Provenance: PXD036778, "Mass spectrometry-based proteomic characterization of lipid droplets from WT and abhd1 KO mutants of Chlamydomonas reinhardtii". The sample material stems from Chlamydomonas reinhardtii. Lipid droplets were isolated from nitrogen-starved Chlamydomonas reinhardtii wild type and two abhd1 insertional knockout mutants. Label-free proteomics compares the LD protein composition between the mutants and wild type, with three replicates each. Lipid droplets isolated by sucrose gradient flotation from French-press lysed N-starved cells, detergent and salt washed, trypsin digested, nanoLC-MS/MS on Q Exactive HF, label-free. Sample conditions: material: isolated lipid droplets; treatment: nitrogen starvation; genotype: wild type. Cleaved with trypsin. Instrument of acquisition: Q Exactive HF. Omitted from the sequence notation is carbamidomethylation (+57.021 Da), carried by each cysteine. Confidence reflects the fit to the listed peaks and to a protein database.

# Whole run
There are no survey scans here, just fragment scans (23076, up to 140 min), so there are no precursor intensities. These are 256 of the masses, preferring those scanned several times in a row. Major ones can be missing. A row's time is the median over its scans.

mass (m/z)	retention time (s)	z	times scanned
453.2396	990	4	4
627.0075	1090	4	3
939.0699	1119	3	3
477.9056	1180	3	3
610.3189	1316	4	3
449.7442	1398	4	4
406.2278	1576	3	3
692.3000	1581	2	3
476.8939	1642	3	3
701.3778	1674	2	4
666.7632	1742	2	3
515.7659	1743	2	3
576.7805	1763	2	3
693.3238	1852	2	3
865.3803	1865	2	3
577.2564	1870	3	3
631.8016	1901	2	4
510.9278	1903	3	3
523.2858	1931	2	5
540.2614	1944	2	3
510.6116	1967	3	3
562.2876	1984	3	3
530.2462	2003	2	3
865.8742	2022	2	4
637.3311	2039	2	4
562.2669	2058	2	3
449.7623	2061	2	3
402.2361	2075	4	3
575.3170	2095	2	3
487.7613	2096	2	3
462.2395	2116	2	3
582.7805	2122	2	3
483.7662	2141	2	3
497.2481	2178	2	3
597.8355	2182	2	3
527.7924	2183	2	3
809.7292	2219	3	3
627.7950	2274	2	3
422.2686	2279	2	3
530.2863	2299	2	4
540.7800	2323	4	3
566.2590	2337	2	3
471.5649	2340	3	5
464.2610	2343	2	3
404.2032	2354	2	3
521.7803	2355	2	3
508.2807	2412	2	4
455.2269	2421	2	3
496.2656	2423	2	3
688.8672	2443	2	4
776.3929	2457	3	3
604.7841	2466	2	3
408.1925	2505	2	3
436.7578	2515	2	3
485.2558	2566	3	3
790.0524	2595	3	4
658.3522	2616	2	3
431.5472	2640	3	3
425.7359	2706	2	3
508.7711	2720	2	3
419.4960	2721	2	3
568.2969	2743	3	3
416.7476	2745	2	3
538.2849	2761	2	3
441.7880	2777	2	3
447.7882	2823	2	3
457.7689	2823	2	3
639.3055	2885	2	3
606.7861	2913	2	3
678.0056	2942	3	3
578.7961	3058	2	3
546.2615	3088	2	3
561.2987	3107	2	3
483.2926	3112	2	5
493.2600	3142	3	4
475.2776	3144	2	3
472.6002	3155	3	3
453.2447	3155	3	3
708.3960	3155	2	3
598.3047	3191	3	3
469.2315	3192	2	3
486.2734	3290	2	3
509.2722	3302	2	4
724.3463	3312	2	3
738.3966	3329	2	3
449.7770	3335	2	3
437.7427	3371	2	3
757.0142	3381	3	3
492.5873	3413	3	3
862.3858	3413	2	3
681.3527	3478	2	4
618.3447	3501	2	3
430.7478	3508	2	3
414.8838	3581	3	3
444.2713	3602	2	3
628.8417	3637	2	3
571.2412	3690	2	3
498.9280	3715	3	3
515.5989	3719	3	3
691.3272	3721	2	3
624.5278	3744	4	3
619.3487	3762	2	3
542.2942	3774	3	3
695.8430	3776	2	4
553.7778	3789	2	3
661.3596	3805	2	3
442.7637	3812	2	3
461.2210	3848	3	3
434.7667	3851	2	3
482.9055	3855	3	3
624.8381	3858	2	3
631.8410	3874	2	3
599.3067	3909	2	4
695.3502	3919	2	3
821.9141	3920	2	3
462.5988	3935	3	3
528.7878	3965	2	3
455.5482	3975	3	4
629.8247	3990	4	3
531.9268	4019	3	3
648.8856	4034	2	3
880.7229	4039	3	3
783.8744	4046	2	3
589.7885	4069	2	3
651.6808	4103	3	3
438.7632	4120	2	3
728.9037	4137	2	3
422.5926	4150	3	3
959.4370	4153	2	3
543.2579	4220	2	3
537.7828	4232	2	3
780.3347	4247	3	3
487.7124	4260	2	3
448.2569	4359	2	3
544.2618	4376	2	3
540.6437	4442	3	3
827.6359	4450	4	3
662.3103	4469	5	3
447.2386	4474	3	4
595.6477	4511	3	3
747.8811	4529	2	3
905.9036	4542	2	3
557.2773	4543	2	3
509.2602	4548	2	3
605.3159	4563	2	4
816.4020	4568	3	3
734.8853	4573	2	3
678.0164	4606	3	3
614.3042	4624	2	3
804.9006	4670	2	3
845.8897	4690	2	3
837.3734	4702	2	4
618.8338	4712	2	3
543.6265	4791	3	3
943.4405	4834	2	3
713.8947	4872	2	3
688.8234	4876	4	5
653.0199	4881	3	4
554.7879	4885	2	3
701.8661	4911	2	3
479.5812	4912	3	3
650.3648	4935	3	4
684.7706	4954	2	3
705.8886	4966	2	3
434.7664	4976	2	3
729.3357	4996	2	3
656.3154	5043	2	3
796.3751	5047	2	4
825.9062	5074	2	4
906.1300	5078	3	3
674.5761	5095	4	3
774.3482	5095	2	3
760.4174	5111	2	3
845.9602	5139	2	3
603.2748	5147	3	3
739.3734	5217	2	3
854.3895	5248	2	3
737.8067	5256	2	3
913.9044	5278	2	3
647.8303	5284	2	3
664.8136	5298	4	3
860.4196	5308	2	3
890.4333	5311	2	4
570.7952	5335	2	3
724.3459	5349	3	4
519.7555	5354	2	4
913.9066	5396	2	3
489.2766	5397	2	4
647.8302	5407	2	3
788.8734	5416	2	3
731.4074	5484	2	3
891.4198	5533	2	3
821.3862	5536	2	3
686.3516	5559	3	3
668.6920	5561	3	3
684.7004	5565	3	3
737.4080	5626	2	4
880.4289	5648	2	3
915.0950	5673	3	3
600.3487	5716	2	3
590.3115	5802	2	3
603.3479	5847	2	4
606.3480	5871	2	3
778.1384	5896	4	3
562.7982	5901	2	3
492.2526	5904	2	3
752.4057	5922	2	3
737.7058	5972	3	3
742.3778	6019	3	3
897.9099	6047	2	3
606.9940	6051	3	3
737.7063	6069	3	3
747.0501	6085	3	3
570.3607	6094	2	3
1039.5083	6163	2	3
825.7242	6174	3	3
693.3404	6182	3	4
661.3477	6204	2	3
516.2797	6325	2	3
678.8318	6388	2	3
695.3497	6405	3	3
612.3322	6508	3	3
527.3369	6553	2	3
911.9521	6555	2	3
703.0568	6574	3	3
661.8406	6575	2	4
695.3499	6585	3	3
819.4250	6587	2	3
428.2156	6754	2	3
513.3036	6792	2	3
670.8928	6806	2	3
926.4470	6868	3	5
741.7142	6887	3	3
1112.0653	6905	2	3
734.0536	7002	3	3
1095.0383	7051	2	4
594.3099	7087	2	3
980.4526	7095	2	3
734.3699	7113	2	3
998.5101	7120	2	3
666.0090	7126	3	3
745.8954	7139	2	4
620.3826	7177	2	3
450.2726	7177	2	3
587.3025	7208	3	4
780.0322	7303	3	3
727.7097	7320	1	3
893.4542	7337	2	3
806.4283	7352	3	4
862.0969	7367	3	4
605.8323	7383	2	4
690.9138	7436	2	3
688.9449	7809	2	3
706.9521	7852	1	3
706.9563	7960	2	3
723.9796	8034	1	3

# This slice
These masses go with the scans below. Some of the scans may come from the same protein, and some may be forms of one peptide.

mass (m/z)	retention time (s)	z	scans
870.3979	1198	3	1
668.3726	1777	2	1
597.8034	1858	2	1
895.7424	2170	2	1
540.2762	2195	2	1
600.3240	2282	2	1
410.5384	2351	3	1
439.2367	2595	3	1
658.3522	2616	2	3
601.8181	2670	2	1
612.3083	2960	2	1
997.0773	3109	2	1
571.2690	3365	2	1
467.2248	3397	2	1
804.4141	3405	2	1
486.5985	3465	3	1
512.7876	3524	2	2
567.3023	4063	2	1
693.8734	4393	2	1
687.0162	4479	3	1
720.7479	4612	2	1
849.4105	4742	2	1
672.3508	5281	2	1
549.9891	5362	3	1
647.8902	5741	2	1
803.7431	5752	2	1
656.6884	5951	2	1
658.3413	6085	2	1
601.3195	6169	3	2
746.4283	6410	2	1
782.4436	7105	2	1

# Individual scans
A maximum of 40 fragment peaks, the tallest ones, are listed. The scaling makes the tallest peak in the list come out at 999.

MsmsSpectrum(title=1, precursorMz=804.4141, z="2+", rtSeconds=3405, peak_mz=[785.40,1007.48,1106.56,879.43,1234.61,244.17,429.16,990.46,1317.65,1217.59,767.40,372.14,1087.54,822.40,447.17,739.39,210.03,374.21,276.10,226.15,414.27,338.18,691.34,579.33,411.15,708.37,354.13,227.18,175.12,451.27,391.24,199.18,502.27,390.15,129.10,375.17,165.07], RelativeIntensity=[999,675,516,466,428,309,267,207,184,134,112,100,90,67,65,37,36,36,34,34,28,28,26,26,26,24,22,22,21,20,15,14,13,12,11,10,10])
Candidate: ILM[+15.9949]QVQGNEQIYR (prob. 0.99)
Source protein: Mitochondrial carrier protein (CHLRE_03g202400v5, A0A2K3DZB9)
Marked peaks:
- y1, 175.12
- a2, 199.18
- b2, 227.18
- internal-M[+15.9949]Q, 276.10
- y2, 338.18
- b3, 374.21
- internal-M[+15.9949]QV, 375.17
- y3, 451.27
- b4, 502.27
- y4, 579.33
- y11^2, 691.34
- y5, 708.37
- y6, 822.40
- y7, 879.43
- y8-NH3, 990.46
- y8, 1007.48
- y9, 1106.56
- y10-NH3, 1217.59
- y10, 1234.61
- y11-CH4SO, 1317.65

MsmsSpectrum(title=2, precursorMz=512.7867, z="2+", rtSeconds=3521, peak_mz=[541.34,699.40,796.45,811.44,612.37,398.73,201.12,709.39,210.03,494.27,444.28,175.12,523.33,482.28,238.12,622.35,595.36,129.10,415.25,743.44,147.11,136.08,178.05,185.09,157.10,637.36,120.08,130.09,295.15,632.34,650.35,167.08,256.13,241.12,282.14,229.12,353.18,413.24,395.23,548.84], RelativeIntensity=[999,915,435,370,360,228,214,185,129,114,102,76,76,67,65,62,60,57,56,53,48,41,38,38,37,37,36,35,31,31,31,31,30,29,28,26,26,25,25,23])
Candidate: DLPSAPPSLK (prob. 0.99)
Source protein: Uncharacterized protein (CHLRE_12g537050v5, A8IVG9)
Marked peaks:
- y1-H2O, 129.10
- y1-NH3, 130.09
- y1, 147.11
- internal-PS-CO, 157.10
- internal-PS-H2O, 167.08
- internal-PS, 185.09
- a2, 201.12
- b2, 229.12
- internal-PSA-H2O, 238.12
- internal-PSA, 256.13
- internal-PPS, 282.14
- internal-PSAP, 353.18
- internal-PPSL, 395.23
- y8^2, 398.73
- y4, 444.28
- y5-H2O, 523.33
- y5, 541.34
- y6, 612.37
- y7, 699.40
- y8, 796.45

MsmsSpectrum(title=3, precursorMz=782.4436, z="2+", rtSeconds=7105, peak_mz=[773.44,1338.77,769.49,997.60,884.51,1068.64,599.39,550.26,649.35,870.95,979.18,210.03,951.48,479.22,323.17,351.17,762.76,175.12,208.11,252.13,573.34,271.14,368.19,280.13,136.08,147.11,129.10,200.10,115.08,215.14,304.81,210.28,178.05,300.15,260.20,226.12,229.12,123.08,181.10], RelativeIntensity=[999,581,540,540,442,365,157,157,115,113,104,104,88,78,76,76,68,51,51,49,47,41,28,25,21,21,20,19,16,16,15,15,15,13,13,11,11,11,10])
Candidate: QPAAQAIDGLPTLLR (prob. 0.99)
Source protein: Uncharacterized protein (CHLRE_03g189500v5, A8IRT8)
Marked peaks:
- y1, 175.12
- internal-AQ, 200.10
- b2-H2O, 208.11
- internal-TL, 215.14
- b2, 226.12
- internal-ID, 229.12
- internal-AAQ, 271.14
- b3-NH3, 280.13
- internal-AID, 300.15
- b4-NH3, 351.17
- b4, 368.19
- b5-NH3, 479.22
- b6-NH3, 550.26
- y5, 599.39
- y7, 769.49
- parent-H2O^2, 773.44
- y8, 884.51
- y9, 997.60
- y10, 1068.64
- y13, 1338.77

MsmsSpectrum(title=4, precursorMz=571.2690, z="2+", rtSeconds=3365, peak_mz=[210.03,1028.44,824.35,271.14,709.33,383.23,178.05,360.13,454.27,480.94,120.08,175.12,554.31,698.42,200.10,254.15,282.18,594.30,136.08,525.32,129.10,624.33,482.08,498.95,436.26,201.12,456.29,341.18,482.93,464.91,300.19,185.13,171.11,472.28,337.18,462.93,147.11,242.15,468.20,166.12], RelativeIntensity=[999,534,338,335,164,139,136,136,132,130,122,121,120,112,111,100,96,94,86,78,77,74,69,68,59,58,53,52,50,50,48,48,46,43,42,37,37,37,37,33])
Candidate: LGFDDNAAYR (prob. 0.99)
Source protein: Succinate--CoA ligase [ADP-forming] subunit beta, mitochondrial (CHLRE_17g703700v5, A8IQ05)
Marked peaks:
- imm F, 120.08
- imm Y, 136.08
- b2, 171.11
- y1, 175.12
- y5, 594.30
- y6, 709.33
- y7, 824.35
- y9, 1028.44

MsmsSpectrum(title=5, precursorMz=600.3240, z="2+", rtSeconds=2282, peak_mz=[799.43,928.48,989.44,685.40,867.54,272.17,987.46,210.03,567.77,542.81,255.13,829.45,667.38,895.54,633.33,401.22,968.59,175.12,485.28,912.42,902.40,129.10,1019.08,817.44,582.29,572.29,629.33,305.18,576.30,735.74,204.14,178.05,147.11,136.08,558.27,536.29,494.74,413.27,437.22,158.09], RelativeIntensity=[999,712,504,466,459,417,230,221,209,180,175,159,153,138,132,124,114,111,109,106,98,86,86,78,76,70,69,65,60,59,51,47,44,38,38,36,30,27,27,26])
Candidate: DRVTVLDEPR (prob. 0.95)
Source protein: N-acetylglucosaminylphosphatidylinositol deacetylase (CHLRE_06g300100v5, A0A2K3DQW6)
Marked peaks:
- y1-NH3, 158.09
- y1, 175.12
- y2, 272.17
- y3, 401.22
- y9^2, 542.81
- y5, 629.33
- b6-NH3, 667.38
- b7, 799.43
- y7, 829.45
- b8, 928.48

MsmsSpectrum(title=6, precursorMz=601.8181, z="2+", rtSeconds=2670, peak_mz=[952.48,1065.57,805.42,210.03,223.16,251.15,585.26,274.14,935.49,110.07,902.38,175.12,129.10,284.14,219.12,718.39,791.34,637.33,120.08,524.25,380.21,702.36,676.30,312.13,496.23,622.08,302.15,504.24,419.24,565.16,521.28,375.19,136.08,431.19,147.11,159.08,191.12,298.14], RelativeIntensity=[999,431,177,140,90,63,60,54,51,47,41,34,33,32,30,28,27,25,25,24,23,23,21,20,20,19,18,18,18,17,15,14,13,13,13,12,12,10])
Candidate: HLFSTNLNTR (prob. 0.99)
Source protein: PTC1m (PTC1p, A8HYL9)
Marked peaks:
- imm H, 110.07
- imm F, 120.08
- y1, 175.12
- a2, 223.16
- b2, 251.15
- b3-H2O, 380.21
- y6, 718.39
- y7, 805.42
- y8, 952.48
- y9, 1065.57

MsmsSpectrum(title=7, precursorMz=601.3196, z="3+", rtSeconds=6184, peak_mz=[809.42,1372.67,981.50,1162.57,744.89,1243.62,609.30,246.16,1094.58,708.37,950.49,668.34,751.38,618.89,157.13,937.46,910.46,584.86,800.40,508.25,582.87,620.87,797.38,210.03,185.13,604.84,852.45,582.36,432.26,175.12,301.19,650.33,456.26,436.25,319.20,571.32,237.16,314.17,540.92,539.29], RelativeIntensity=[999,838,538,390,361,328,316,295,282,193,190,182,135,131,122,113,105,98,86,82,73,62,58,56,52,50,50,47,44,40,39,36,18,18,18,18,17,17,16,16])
Candidate: ALEAVRPDELVTFDAR (prob. 0.99)
Source protein: N-acetylglucosaminylphosphatidylinositol deacetylase (CHLRE_06g300100v5, A0A2K3DQW6)
Marked peaks:
- a2, 157.13
- y1, 175.12
- b2, 185.13
- y2, 246.16
- b3, 314.17
- internal-EAVR, 456.26
- y4, 508.25
- y5, 609.30
- y6, 708.37
- y13^2, 744.89
- y14-H2O^2, 800.40
- y14^2, 809.42
- b8, 852.45
- y8, 950.49
- b9, 981.50
- b10, 1094.58
- y10, 1162.57

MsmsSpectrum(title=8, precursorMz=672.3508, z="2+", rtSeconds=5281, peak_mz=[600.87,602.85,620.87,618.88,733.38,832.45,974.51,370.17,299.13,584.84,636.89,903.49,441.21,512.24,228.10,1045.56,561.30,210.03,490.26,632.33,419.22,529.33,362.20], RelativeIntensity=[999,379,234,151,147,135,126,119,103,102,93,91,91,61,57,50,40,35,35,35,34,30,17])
Candidate: [+27.9949]-GAAAAAAVTAAAGSAGK (prob. 0.85)
Source protein: AB hydrolase-1 domain-containing protein (CHLRE_12g540550v5, A0A2K3D6X9)
Marked peaks:
- b3, 228.10
- b4, 299.13
- y4, 362.20
- b5, 370.17
- y5, 419.22
- b6, 441.21
- y6, 490.26
- b7, 512.24
- y7, 561.30
- y8, 632.33
- y9, 733.38
- y10, 832.45
- y11, 903.49
- y13, 1045.56

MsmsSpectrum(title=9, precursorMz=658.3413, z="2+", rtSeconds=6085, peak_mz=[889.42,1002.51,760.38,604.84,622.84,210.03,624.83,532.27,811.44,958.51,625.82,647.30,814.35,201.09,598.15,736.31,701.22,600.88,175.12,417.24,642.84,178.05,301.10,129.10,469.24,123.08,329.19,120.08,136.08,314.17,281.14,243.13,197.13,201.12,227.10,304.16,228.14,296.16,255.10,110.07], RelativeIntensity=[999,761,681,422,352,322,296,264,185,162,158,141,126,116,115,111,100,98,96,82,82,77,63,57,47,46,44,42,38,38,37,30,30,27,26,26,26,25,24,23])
Candidate: EAILELDDIER (prob. 0.99)
Source protein: Light-harvesting complex stress-related protein 3.1, chloroplastic (LHCSR3.1, P0DO19)
Marked peaks:
- y1, 175.12
- b2, 201.09
- internal-LE, 243.13
- b3-H2O, 296.16
- y2, 304.16
- b3, 314.17
- y3, 417.24
- y4, 532.27
- y5, 647.30
- y6, 760.38
- y7, 889.42
- y8, 1002.51

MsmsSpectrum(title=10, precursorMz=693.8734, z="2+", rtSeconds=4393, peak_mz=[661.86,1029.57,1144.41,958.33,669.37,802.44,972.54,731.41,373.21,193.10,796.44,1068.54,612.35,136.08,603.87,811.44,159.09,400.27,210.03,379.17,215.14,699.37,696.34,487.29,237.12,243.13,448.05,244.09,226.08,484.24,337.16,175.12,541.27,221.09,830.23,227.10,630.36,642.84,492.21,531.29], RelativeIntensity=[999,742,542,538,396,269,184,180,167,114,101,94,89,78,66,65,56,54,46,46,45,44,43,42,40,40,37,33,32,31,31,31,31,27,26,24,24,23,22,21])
Candidate: ENLGGLATVQEVR selected as M+1 (prob. 0.99)
Source protein: Peptidase S49 domain-containing protein (CHLRE_06g267700v5, A0A2K3DN59)
Marked peaks:
- y1, 175.12
- b2-H2O, 226.08
- b2, 244.09
- y4, 531.29
- y5-H2O, 612.35
- y6, 731.41
- y7, 802.44
- y9, 972.54
- y10, 1029.57

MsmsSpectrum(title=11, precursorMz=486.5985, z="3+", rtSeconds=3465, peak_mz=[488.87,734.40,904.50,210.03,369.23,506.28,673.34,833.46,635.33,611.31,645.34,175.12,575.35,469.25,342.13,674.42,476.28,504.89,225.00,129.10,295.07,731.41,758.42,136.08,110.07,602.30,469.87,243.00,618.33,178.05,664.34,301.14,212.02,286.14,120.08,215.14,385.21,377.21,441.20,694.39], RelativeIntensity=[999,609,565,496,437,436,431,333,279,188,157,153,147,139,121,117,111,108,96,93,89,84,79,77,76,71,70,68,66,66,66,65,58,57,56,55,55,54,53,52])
Candidate: LPEDVAVVEHPPR (prob. 0.99)
Source protein: Peptidase S49 domain-containing protein (CHLRE_06g267700v5, A0A2K3DN59)
Marked peaks:
- imm H, 110.07
- y1, 175.12
- internal-DVA, 286.14
- internal-PED, 342.13
- y3, 369.23
- internal-DVAV, 385.21
- internal-PEDV, 441.20
- y4, 506.28
- internal-PEDVAV, 611.31
- y5, 635.33
- y6, 734.40
- y7, 833.46
- y8, 904.50

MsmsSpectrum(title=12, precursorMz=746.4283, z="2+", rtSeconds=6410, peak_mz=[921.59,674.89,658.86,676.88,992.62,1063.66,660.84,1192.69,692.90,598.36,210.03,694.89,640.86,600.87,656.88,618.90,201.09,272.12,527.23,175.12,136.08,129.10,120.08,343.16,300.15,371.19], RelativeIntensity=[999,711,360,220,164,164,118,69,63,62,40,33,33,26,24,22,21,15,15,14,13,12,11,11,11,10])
Candidate: EAVEAAPLLPAAALR (prob. 0.99)
Source protein: Peptidase S49 domain-containing protein (CHLRE_06g267700v5, A0A2K3DN59)
Marked peaks:
- y1, 175.12
- b2, 201.09
- internal-EAA, 272.12
- b3, 300.15
- internal-AVEA, 371.19
- y6, 598.36
- y9, 921.59
- y10, 992.62
- y11, 1063.66
- y12, 1192.69

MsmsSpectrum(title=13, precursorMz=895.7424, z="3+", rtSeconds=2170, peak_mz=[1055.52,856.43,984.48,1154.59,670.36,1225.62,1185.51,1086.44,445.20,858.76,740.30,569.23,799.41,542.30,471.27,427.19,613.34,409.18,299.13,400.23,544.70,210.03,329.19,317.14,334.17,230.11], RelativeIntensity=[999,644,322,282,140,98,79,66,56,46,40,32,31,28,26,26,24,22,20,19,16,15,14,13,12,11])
Candidate: AASSQPGAGGGGDGNM[+15.9949]QAVAQGEGAAAAGPR selected as M+1 (prob. 0.50); or AASSQP[+15.9949]GAGGGGDGNMQAVAQGEGAAAAGPR selected as M+1 (prob. 0.50)
Positional isomers that this scan does not fully resolve.
Source protein: Uncharacterized protein (CHLRE_02g145452v5, A8J0V9)
Marked peaks (top candidate):
- b3, 230.11
- b4-H2O, 299.13
- b4, 317.14
- y3, 329.19
- y4, 400.23
- b5-H2O, 427.19
- b5, 445.20
- y5, 471.27
- y6, 542.30
- y7, 613.34
- y8, 670.36
- y9, 799.41
- y10, 856.43
- y11, 984.48
- y12, 1055.52
- y13, 1154.59
- y14, 1225.62

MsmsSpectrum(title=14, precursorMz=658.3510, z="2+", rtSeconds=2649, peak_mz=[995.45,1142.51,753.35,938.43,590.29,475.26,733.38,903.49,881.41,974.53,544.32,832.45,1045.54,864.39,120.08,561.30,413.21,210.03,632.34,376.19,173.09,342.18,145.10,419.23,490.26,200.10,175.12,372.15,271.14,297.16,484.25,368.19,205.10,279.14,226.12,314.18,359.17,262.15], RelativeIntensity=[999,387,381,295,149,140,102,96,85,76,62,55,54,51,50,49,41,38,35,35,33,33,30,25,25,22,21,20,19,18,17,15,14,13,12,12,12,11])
Compared with scan 8, this peptide measures about 28.00 Da lighter. Recurring here: scan 8's y5, y6, y7, y8, y9, y10 and y11. Moved by the same mass: scan 8's b3 to 200.10, b4 to 271.14, b5 to 342.18, b6 to 413.21, b7 to 484.25.
Candidate: GAAAAAAVTAAAGSAGK (prob. 0.99)
Source protein: AB hydrolase-1 domain-containing protein (CHLRE_12g540550v5, A0A2K3D6X9)
Marked peaks:
- b3, 200.10
- b4, 271.14
- a5, 314.18
- b5, 342.18
- b6, 413.21
- y5, 419.23
- b7, 484.25
- y6, 490.26
- y7, 561.30
- y8, 632.34
- y9, 733.38
- y10, 832.45
- y11, 903.49
- y12, 974.53
Probably mixed in: TAFGGQYDVNSR/2 at m/z 657.81, with b2 173.09, y1 175.12, y2 262.15, y3 376.19, y4 475.26, y5 590.29, y6 753.35, y7 881.41, y8 938.43, y9 995.45

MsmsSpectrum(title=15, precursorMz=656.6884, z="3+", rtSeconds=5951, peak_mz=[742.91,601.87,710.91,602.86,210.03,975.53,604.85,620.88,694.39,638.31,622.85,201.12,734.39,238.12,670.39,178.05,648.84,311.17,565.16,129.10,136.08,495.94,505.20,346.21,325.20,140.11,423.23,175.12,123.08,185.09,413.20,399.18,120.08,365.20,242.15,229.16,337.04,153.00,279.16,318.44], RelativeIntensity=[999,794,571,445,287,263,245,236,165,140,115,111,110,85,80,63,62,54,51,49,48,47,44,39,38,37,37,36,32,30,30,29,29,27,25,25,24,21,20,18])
Candidate: DLPSAPPSLKEVM[+15.9949]AGIQAK (prob. 0.90)
Source protein: Uncharacterized protein (CHLRE_12g537050v5, A8IVG9)
Marked peaks:
- y1-H2O, 129.10
- a2, 201.12
- internal-AGI, 242.15
- y3, 346.21
- b4, 413.20
- y7-CH4SO, 670.39
- y13^2, 694.39
- y14-CH4SO^2, 710.91
- y7, 734.39
- y14^2, 742.91

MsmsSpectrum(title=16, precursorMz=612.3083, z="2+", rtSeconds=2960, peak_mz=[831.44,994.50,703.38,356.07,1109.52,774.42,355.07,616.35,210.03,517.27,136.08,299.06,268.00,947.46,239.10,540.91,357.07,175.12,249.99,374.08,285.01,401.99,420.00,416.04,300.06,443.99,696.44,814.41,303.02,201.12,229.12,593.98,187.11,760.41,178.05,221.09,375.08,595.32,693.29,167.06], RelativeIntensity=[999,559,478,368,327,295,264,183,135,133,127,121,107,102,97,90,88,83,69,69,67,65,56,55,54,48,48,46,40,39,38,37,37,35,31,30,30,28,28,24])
Candidate: LDYGASVQVDR selected as M+1 (prob. 0.99)
Source protein: Uncharacterized protein (CHLRE_09g410900v5, A8J4P7)
Marked peaks:
- imm Y, 136.08
- y1, 175.12
- internal-SV, 187.11
- a2, 201.12
- internal-YG, 221.09
- b2, 229.12
- y4, 517.27
- y5, 616.35
- y6, 703.38
- y7, 774.42
- y8-NH3, 814.41
- y8, 831.44
- y9, 994.50
- y10, 1109.52

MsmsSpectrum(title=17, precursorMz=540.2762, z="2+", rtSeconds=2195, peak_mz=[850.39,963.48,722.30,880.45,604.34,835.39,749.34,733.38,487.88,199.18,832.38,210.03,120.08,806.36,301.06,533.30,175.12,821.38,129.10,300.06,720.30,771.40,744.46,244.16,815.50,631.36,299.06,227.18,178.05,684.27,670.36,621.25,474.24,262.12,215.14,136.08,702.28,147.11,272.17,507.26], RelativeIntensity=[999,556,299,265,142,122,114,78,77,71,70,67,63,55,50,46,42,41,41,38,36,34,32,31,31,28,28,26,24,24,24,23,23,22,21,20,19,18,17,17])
Candidate: QAFEASVATR (prob. 0.99)
Source protein: Oxidation resistance protein 1 (CHLRE_10g439550v5, A0A2K3DAE8)
Marked peaks:
- imm F, 120.08
- y1, 175.12
- y5, 533.30
- y6, 604.34
- y7, 733.38
- y8, 880.45

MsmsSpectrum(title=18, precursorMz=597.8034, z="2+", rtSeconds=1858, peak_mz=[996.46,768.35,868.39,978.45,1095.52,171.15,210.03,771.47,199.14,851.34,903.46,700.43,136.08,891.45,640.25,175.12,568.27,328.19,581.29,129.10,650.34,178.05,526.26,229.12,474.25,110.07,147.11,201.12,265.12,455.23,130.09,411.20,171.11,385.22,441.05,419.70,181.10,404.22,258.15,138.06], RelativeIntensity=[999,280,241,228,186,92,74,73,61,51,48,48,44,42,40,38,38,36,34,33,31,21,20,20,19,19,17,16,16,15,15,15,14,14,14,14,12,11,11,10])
Candidate: VVEVAEAAQEK + a sodium ion in place of a proton (+21.982 Da) (site open) (prob. 0.90)
Source protein: AB hydrolase-1 domain-containing protein (CHLRE_12g540550v5, A0A2K3D6X9)
Marked peaks:
- y1-H2O, 129.10
- y1-NH3, 130.09
- y1, 147.11
- internal-VA, 171.11
- a2, 171.15
- b2, 199.14
- internal-VE-CO, 201.12
- internal-VE, 229.12
- b3, 328.19
- y5, 568.27
- y7, 768.35
- y9-H2O, 978.45
- y9, 996.46
- y10, 1095.52

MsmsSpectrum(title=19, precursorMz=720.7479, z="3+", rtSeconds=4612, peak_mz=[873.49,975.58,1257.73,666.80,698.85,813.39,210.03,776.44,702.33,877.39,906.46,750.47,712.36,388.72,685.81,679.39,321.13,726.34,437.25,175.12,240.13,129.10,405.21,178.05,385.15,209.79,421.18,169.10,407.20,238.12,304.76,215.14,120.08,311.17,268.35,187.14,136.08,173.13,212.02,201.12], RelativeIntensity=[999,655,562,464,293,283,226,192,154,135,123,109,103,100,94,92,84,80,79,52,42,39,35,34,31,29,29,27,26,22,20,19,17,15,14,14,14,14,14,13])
Candidate: AQLRLPAPGAPAAAPPPAPAPAR selected as M+2 (prob. 0.90)
Source protein: Endonuclease/exonuclease/phosphatase domain-containing protein (CHLRE_09g401145v5, A0A2K3DEZ7)
Marked peaks:
- internal-PA, 169.10
- y1, 175.12
- internal-APA, 240.13
- internal-APAA, 311.17
- y8^2, 388.72
- y9^2, 437.25
- y7, 679.39
- b7, 750.47
- y8, 776.44
- y9, 873.49
- b10, 975.58

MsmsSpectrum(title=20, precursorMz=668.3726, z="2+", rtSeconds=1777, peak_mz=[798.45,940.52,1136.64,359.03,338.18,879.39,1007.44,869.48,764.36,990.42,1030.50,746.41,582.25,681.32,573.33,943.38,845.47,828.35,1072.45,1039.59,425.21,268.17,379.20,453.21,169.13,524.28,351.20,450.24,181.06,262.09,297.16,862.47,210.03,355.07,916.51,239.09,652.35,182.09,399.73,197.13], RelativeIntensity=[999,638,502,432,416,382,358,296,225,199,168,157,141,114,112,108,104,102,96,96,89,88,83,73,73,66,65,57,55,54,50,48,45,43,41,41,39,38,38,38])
Candidate: QAPVAAPQAQVQK (prob. 0.99)
Source protein: Uncharacterized protein (CHLRE_02g145452v5, A8J0V9)
Marked peaks:
- internal-PV-CO, 169.13
- b2-H2O, 182.09
- internal-PV, 197.13
- internal-APV, 268.17
- b3, 297.16
- y6^2, 351.20
- b4-NH3, 379.20
- y7^2, 399.73
- internal-PQAQ, 425.21
- b5-NH3, 450.24
- internal-PQAQV, 524.28
- y5, 573.33
- y7, 798.45
- y8, 869.48
- y9, 940.52
- y10, 1039.59
- y11, 1136.64

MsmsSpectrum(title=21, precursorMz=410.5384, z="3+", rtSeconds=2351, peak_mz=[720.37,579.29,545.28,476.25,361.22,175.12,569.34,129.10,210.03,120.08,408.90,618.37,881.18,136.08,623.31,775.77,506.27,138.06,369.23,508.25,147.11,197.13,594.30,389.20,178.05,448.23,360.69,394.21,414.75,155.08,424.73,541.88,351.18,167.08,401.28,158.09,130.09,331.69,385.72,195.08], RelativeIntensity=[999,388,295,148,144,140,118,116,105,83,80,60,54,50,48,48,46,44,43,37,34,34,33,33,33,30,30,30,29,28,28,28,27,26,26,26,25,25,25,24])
Candidate: AM[+15.9949]YKPFDSVR (prob. 0.99)
Source protein: Putative NADH:ubiquinone oxidoreductase 39 kDa subunit (CHLRE_10g434450v5, Q6V506)
Marked peaks:
- imm F, 120.08
- imm Y, 136.08
- b2-CH4SO, 155.08
- y1-NH3, 158.09
- y1, 175.12
- y6^2, 360.69
- y3, 361.22
- parent-CH4SO^3, 389.20
- y7^2, 424.73
- y4, 476.25
- y8^2, 506.27
- y6, 720.37

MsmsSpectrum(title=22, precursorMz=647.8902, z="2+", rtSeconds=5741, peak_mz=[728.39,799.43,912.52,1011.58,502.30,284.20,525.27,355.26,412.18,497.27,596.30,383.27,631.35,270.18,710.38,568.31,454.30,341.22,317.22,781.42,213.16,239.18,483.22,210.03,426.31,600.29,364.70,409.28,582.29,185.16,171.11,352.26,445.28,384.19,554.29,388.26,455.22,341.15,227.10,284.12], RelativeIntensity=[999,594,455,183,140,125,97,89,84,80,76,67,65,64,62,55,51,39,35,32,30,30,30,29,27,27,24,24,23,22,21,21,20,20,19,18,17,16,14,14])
Candidate: IGIVLAPEGGALGK (prob. 0.99)
Source protein: Uncharacterized protein (CHLRE_05g233305v5, A0A2K3DRU1)
Marked peaks:
- b2, 171.11
- internal-IV-CO, 185.16
- internal-IV, 213.16
- internal-PE, 227.10
- internal-GIV, 270.18
- internal-PEG, 284.12
- b3, 284.20
- y3, 317.22
- internal-PEGG, 341.15
- y8^2, 364.70
- b4, 383.27
- y4, 388.26
- internal-PEGGA, 412.18
- y5, 445.28
- y6, 502.30
- internal-PEGGAL, 525.27
- y7, 631.35
- y8-H2O, 710.38
- y8, 728.39
- y9-H2O, 781.42
- y9, 799.43
- y10, 912.52
- y11, 1011.58

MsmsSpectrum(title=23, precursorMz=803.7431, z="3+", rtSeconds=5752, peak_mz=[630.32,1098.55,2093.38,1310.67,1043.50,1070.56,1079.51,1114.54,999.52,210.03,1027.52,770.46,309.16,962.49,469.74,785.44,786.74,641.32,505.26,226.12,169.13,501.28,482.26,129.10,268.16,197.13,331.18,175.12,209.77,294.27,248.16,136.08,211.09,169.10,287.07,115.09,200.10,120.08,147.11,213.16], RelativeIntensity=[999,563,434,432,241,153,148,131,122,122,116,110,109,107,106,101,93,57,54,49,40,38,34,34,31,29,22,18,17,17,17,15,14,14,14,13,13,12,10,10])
Candidate: RTTAAEPQTAAPVAAEDVFAYTK selected as M+1 (prob. 0.90)
Source protein: Light-harvesting complex stress-related protein 3.1, chloroplastic (LHCSR3.1, P0DO19)
Marked peaks:
- imm F, 120.08
- y1-H2O, 129.10
- imm Y, 136.08
- y1, 147.11
- internal-AP, 169.10
- internal-PV-CO, 169.13
- internal-PV, 197.13
- internal-PQ, 226.12
- y2, 248.16
- internal-APV, 268.16
- b9-H2O^2, 469.74
- y4, 482.26
- b5, 501.28
- b10-H2O^2, 505.26
- b6, 630.32
- a10, 999.52
- b10, 1027.52
- y9, 1043.50
- a11, 1070.56
- b11, 1098.55
- y10, 1114.54
- y12, 1310.67

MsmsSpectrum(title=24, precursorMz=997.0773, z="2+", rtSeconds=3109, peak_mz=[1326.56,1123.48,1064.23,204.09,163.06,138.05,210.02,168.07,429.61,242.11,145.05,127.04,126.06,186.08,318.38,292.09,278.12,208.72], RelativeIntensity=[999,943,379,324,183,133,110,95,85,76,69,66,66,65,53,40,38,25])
Candidate: no reliable match

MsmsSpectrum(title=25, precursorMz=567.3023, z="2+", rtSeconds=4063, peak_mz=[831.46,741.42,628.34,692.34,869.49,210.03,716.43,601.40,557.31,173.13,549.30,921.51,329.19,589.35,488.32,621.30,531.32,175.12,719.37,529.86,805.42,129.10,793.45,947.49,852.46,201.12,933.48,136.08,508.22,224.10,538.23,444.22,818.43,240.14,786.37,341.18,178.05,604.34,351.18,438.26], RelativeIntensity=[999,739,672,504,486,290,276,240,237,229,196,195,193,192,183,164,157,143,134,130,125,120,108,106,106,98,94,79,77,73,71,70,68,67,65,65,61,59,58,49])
Candidate: SIQLALDM[+15.9949]AR (prob. 0.99)
Source protein: Protein kinase domain-containing protein (CHLRE_12g507750v5, A0A2K3D2U5)
Marked peaks:
- a2, 173.13
- y1, 175.12
- b2, 201.12
- y4-CH4SO, 444.22
- y4, 508.22
- y5-CH4SO, 557.31
- y5, 621.30
- y6-CH4SO, 628.34
- y6, 692.34
- b7, 741.42
- y7, 805.42
- y8-CH4SO, 869.49
- y8, 933.48

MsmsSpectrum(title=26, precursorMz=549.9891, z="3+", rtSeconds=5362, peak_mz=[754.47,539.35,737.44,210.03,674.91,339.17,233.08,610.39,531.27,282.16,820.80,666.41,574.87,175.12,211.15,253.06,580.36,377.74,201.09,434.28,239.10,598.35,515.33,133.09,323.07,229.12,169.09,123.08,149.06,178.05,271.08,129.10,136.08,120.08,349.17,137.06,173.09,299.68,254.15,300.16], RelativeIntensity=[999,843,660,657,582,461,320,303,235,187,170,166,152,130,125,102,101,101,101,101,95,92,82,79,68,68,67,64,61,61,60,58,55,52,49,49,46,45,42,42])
Compared with scan 12, the neutral mass is about 156.10 Da heavier. The peaks in common include scan 12's b2, b3 and y1. Shifted by that mass: that scan's y6 to 754.47 (y7 here).
Candidate: EAVEAAPLLPAAALRR (prob. 0.99)
Source protein: Peptidase S49 domain-containing protein (CHLRE_06g267700v5, A0A2K3DN59)
Marked peaks:
- a2, 173.09
- y1, 175.12
- b2, 201.09
- internal-PL, 211.15
- internal-VE, 229.12
- b3, 300.16
- y7^2, 377.74
- y8^2, 434.28
- y10^2, 539.35
- y11^2, 574.87
- internal-PAAALR, 580.36
- y12^2, 610.39
- y13^2, 674.91
- y7, 754.47

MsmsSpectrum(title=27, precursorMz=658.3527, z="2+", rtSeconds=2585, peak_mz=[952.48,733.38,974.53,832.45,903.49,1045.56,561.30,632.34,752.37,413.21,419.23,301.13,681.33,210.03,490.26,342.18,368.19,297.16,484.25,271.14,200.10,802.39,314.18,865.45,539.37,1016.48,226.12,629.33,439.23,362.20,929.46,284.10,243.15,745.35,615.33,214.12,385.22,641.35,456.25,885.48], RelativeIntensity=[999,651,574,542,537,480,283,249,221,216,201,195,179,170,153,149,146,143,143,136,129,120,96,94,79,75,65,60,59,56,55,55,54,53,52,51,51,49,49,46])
Same precursor as scan 14. Shared peaks include that scan's y5, y6, y7, y8, y9, y10, y11 and y12.
Candidate: GAAAAAAVTAAAGSAGK (prob. 0.99)
Source protein: AB hydrolase-1 domain-containing protein (CHLRE_12g540550v5, A0A2K3D6X9)
Marked peaks:
- b3, 200.10
- internal-AAA, 214.12
- a4, 243.15
- b4, 271.14
- a5, 314.18
- b5, 342.18
- y4, 362.20
- a6, 385.22
- b6, 413.21
- y5, 419.23
- b7, 484.25
- y6, 490.26
- y7, 561.30
- y8, 632.34
- y9, 733.38
- y10, 832.45
- y11-H2O, 885.48
- y11, 903.49
- y12, 974.53
- y13, 1045.56

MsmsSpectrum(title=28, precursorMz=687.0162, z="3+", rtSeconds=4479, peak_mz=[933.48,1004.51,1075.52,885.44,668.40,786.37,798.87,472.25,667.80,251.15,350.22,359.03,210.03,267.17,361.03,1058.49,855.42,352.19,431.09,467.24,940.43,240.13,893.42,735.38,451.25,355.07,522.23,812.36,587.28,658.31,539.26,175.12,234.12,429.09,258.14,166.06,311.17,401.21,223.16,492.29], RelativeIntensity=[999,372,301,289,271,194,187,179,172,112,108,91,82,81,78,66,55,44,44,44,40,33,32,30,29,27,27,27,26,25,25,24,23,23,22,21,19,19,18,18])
Candidate: LHVLPEASHW[+3.9949]VQADAPER (prob. 0.90)
Source protein: AB hydrolase-1 domain-containing protein (CHLRE_12g540550v5, A0A2K3D6X9)
Marked peaks:
- y1, 175.12
- a2, 223.16
- b2, 251.15
- b3, 350.22
- y3, 401.21
- y4, 472.25
- internal-PEASH, 522.23
- y5, 587.28
- y7, 786.37
- y14^2, 798.87
- y15^2, 855.42
- y8, 885.44
- y9-NH3, 1058.49
- y9, 1075.52

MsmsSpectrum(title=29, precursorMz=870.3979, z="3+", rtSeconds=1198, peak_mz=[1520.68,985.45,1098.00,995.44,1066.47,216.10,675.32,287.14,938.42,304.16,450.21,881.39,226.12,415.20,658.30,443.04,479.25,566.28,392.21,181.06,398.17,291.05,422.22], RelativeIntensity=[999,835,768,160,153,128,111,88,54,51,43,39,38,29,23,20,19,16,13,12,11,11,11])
Candidate: SQAQPQPQSHPVEEAGGGGGGSSSSTGK (prob. 0.90)
Source protein: Uncharacterized protein (CHLRE_12g550450v5, A0A2K3D682)
Marked peaks:
- b2, 216.10
- internal-QP, 226.12
- b3, 287.14
- y4, 392.21
- b4-NH3, 398.17
- b4, 415.20
- internal-PQSH, 450.21
- y5, 479.25
- y6, 566.28
- internal-PQPQSH, 675.32
- y11, 881.39
- y12, 938.42
- y22^2, 985.45
- y13, 995.44
- y14, 1066.47
- y24^2, 1098.00
- y18, 1520.68

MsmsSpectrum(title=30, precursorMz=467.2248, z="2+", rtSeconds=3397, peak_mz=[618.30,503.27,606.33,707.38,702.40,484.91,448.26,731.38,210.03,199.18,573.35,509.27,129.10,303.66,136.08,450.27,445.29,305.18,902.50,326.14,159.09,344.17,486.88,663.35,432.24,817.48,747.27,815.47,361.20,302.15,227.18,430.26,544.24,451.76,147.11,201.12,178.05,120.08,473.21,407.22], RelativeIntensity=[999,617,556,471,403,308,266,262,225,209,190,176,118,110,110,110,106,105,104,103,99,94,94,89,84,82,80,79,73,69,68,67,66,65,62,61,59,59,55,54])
Candidate: DSLDAAWR (prob. 0.99)
Source protein: Uncharacterized protein (CHLRE_09g410900v5, A8J4P7)
Marked peaks:
- y2-NH3, 344.17
- y2, 361.20
- y3, 432.24
- y4, 503.27
- y5, 618.30
- y6, 731.38

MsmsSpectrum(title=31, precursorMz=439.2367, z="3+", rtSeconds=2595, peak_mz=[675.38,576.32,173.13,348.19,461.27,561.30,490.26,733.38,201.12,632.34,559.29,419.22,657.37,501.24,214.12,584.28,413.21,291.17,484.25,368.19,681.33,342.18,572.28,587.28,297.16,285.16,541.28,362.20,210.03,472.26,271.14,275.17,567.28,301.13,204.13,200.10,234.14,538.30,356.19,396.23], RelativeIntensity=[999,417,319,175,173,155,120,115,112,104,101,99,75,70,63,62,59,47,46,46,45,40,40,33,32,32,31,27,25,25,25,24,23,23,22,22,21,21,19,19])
The same neutral mass as scan 14, at another charge. Shared peaks include scan 14's b5, b6, b7, y5, y6, y7, y8 and y9.
Candidate: GAAAAAAVTAAAGSAGK (prob. 0.99)
Source protein: AB hydrolase-1 domain-containing protein (CHLRE_12g540550v5, A0A2K3D6X9)
Marked peaks:
- b3, 200.10
- y2, 204.13
- internal-AAA, 214.12
- b4, 271.14
- y3, 275.17
- internal-AAAA, 285.16
- b5, 342.18
- y4, 362.20
- b6, 413.21
- y5, 419.22
- y6-H2O, 472.26
- b7, 484.25
- y6, 490.26
- y7, 561.30
- y8, 632.34
- y9, 733.38

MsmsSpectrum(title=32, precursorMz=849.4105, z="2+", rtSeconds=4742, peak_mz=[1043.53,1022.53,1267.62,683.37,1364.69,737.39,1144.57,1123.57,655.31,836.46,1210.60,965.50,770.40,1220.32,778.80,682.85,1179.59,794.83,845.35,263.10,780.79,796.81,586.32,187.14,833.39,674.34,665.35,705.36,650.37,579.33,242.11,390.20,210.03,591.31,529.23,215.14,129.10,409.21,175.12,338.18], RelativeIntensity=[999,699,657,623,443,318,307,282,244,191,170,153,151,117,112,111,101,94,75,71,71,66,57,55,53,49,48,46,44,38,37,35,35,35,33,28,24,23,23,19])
Candidate: FDAPGSTGEVSAQLYR (prob. 0.99)
Source protein: Ammonium transporter (CHLRE_09g400750v5, A8J1H0)
Marked peaks:
- y1, 175.12
- internal-PGS, 242.11
- b2, 263.10
- y2, 338.18
- internal-PGSTGE, 529.23
- y4, 579.33
- y5, 650.37
- y13-NH3^2, 674.34
- y13^2, 682.85
- y6, 737.39
- y7, 836.46
- y8, 965.50
- y9, 1022.53
- y10, 1123.57
- y11, 1210.60
- y12, 1267.62
- y13, 1364.69

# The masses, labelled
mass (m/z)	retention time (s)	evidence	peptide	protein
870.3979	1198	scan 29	SQAQPQPQSHPVEEAGGGGGGSSSSTGK	Uncharacterized protein (A0A2K3D682)
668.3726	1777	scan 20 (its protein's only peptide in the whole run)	QAPVAAPQAQVQK	Uncharacterized protein (A8J0V9) (rests on one peptide)
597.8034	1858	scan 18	VVEVAEAAQEK with a sodium ion in place of a proton (+21.982 Da) (unlocalised)	AB hydrolase-1 domain-containing protein (A0A2K3D6X9)
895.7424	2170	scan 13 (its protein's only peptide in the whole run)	AASSQPGAGGGGDGNM[+15.9949]QAVAQGEGAAAAGPR selected as M+1 (site uncertain)	Uncharacterized protein (A8J0V9) (rests on one peptide)
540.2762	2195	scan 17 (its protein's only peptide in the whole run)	QAFEASVATR	Oxidation resistance protein 1 (A0A2K3DAE8) (rests on one peptide)
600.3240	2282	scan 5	DRVTVLDEPR	N-acetylglucosaminylphosphatidylinositol deacetylase (A0A2K3DQW6)
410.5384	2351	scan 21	AM[+15.9949]YKPFDSVR	Putative NADH:ubiquinone oxidoreductase 39 kDa subunit (Q6V506)
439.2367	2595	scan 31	GAAAAAAVTAAAGSAGK	AB hydrolase-1 domain-containing protein (A0A2K3D6X9)
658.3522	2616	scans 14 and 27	GAAAAAAVTAAAGSAGK	AB hydrolase-1 domain-containing protein (A0A2K3D6X9)
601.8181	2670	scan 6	HLFSTNLNTR	PTC1p
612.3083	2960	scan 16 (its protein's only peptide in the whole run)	LDYGASVQVDR selected as M+1	Uncharacterized protein (A8J4P7) (rests on one peptide)
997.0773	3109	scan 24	not assigned	-
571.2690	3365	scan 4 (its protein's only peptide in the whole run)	LGFDDNAAYR	Succinate--CoA ligase [ADP-forming] subunit beta, mitochondrial (A8IQ05) (rests on one peptide)
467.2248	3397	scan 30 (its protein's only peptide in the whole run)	DSLDAAWR	Uncharacterized protein (A8J4P7) (rests on one peptide)
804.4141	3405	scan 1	ILM[+15.9949]QVQGNEQIYR	Mitochondrial carrier protein (A0A2K3DZB9)
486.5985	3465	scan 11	LPEDVAVVEHPPR	Peptidase S49 domain-containing protein (A0A2K3DN59)
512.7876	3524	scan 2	DLPSAPPSLK	Uncharacterized protein (A8IVG9)
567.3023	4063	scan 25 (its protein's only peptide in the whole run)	SIQLALDM[+15.9949]AR	Protein kinase domain-containing protein (A0A2K3D2U5) (rests on one peptide)
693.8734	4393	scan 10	ENLGGLATVQEVR selected as M+1	Peptidase S49 domain-containing protein (A0A2K3DN59)
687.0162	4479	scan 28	LHVLPEASHW[+3.9949]VQADAPER	AB hydrolase-1 domain-containing protein (A0A2K3D6X9)
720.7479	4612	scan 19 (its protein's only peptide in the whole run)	AQLRLPAPGAPAAAPPPAPAPAR selected as M+2	Endonuclease/exonuclease/phosphatase domain-containing protein (A0A2K3DEZ7) (rests on one peptide)
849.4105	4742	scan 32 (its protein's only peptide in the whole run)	FDAPGSTGEVSAQLYR	Ammonium transporter (A8J1H0) (rests on one peptide)
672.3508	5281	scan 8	[+27.9949]-GAAAAAAVTAAAGSAGK	AB hydrolase-1 domain-containing protein (A0A2K3D6X9)
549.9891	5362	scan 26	EAVEAAPLLPAAALRR	Peptidase S49 domain-containing protein (A0A2K3DN59)
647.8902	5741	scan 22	IGIVLAPEGGALGK	Uncharacterized protein (A0A2K3DRU1)
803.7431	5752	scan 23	RTTAAEPQTAAPVAAEDVFAYTK selected as M+1	LHCSR3.1
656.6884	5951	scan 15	DLPSAPPSLKEVM[+15.9949]AGIQAK	Uncharacterized protein (A8IVG9)
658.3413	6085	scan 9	EAILELDDIER	LHCSR3.1
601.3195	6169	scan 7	ALEAVRPDELVTFDAR	N-acetylglucosaminylphosphatidylinositol deacetylase (A0A2K3DQW6)
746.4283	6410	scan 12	EAVEAAPLLPAAALR	Peptidase S49 domain-containing protein (A0A2K3DN59)
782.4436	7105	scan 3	QPAAQAIDGLPTLLR	Uncharacterized protein (A8IRT8)

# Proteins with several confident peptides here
- Scans 2 and 15: 2 peptides of Uncharacterized protein (CHLRE_12g537050v5, A8IVG9). These scans cover residues 45-63 of its 67 residues.
- Scans 5 and 7: 2 peptides of N-acetylglucosaminylphosphatidylinositol deacetylase (CHLRE_06g300100v5, A0A2K3DQW6). These scans cover residues 97-106 and 126-141 of its 299 residues.
- Scans 8, 14, 18, 27, 28 and 31: 3 peptides of AB hydrolase-1 domain-containing protein (CHLRE_12g540550v5, A0A2K3D6X9). These scans cover residues 348-365, 406-422 and 446-456 of its 490 residues.
- Scans 9 and 23: 2 peptides of Light-harvesting complex stress-related protein 3.1, chloroplastic (LHCSR3.1, P0DO19). These scans cover residues 31-53 and 233-243 of its 259 residues.
- Scans 10, 11, 12 and 26: 4 peptides of Peptidase S49 domain-containing protein (CHLRE_06g267700v5, A0A2K3DN59). These scans cover residues 127-139, 288-303 and 637-649 of its 752 residues.
- Scans 13 and 20: 2 peptides of Uncharacterized protein (CHLRE_02g145452v5, A8J0V9). These scans cover residues 133-145 and 276-306 of its 349 residues.
- Scans 16 and 30: 2 peptides of Uncharacterized protein (CHLRE_09g410900v5, A8J4P7). These scans cover residues 58-65 and 120-130 of its 259 residues.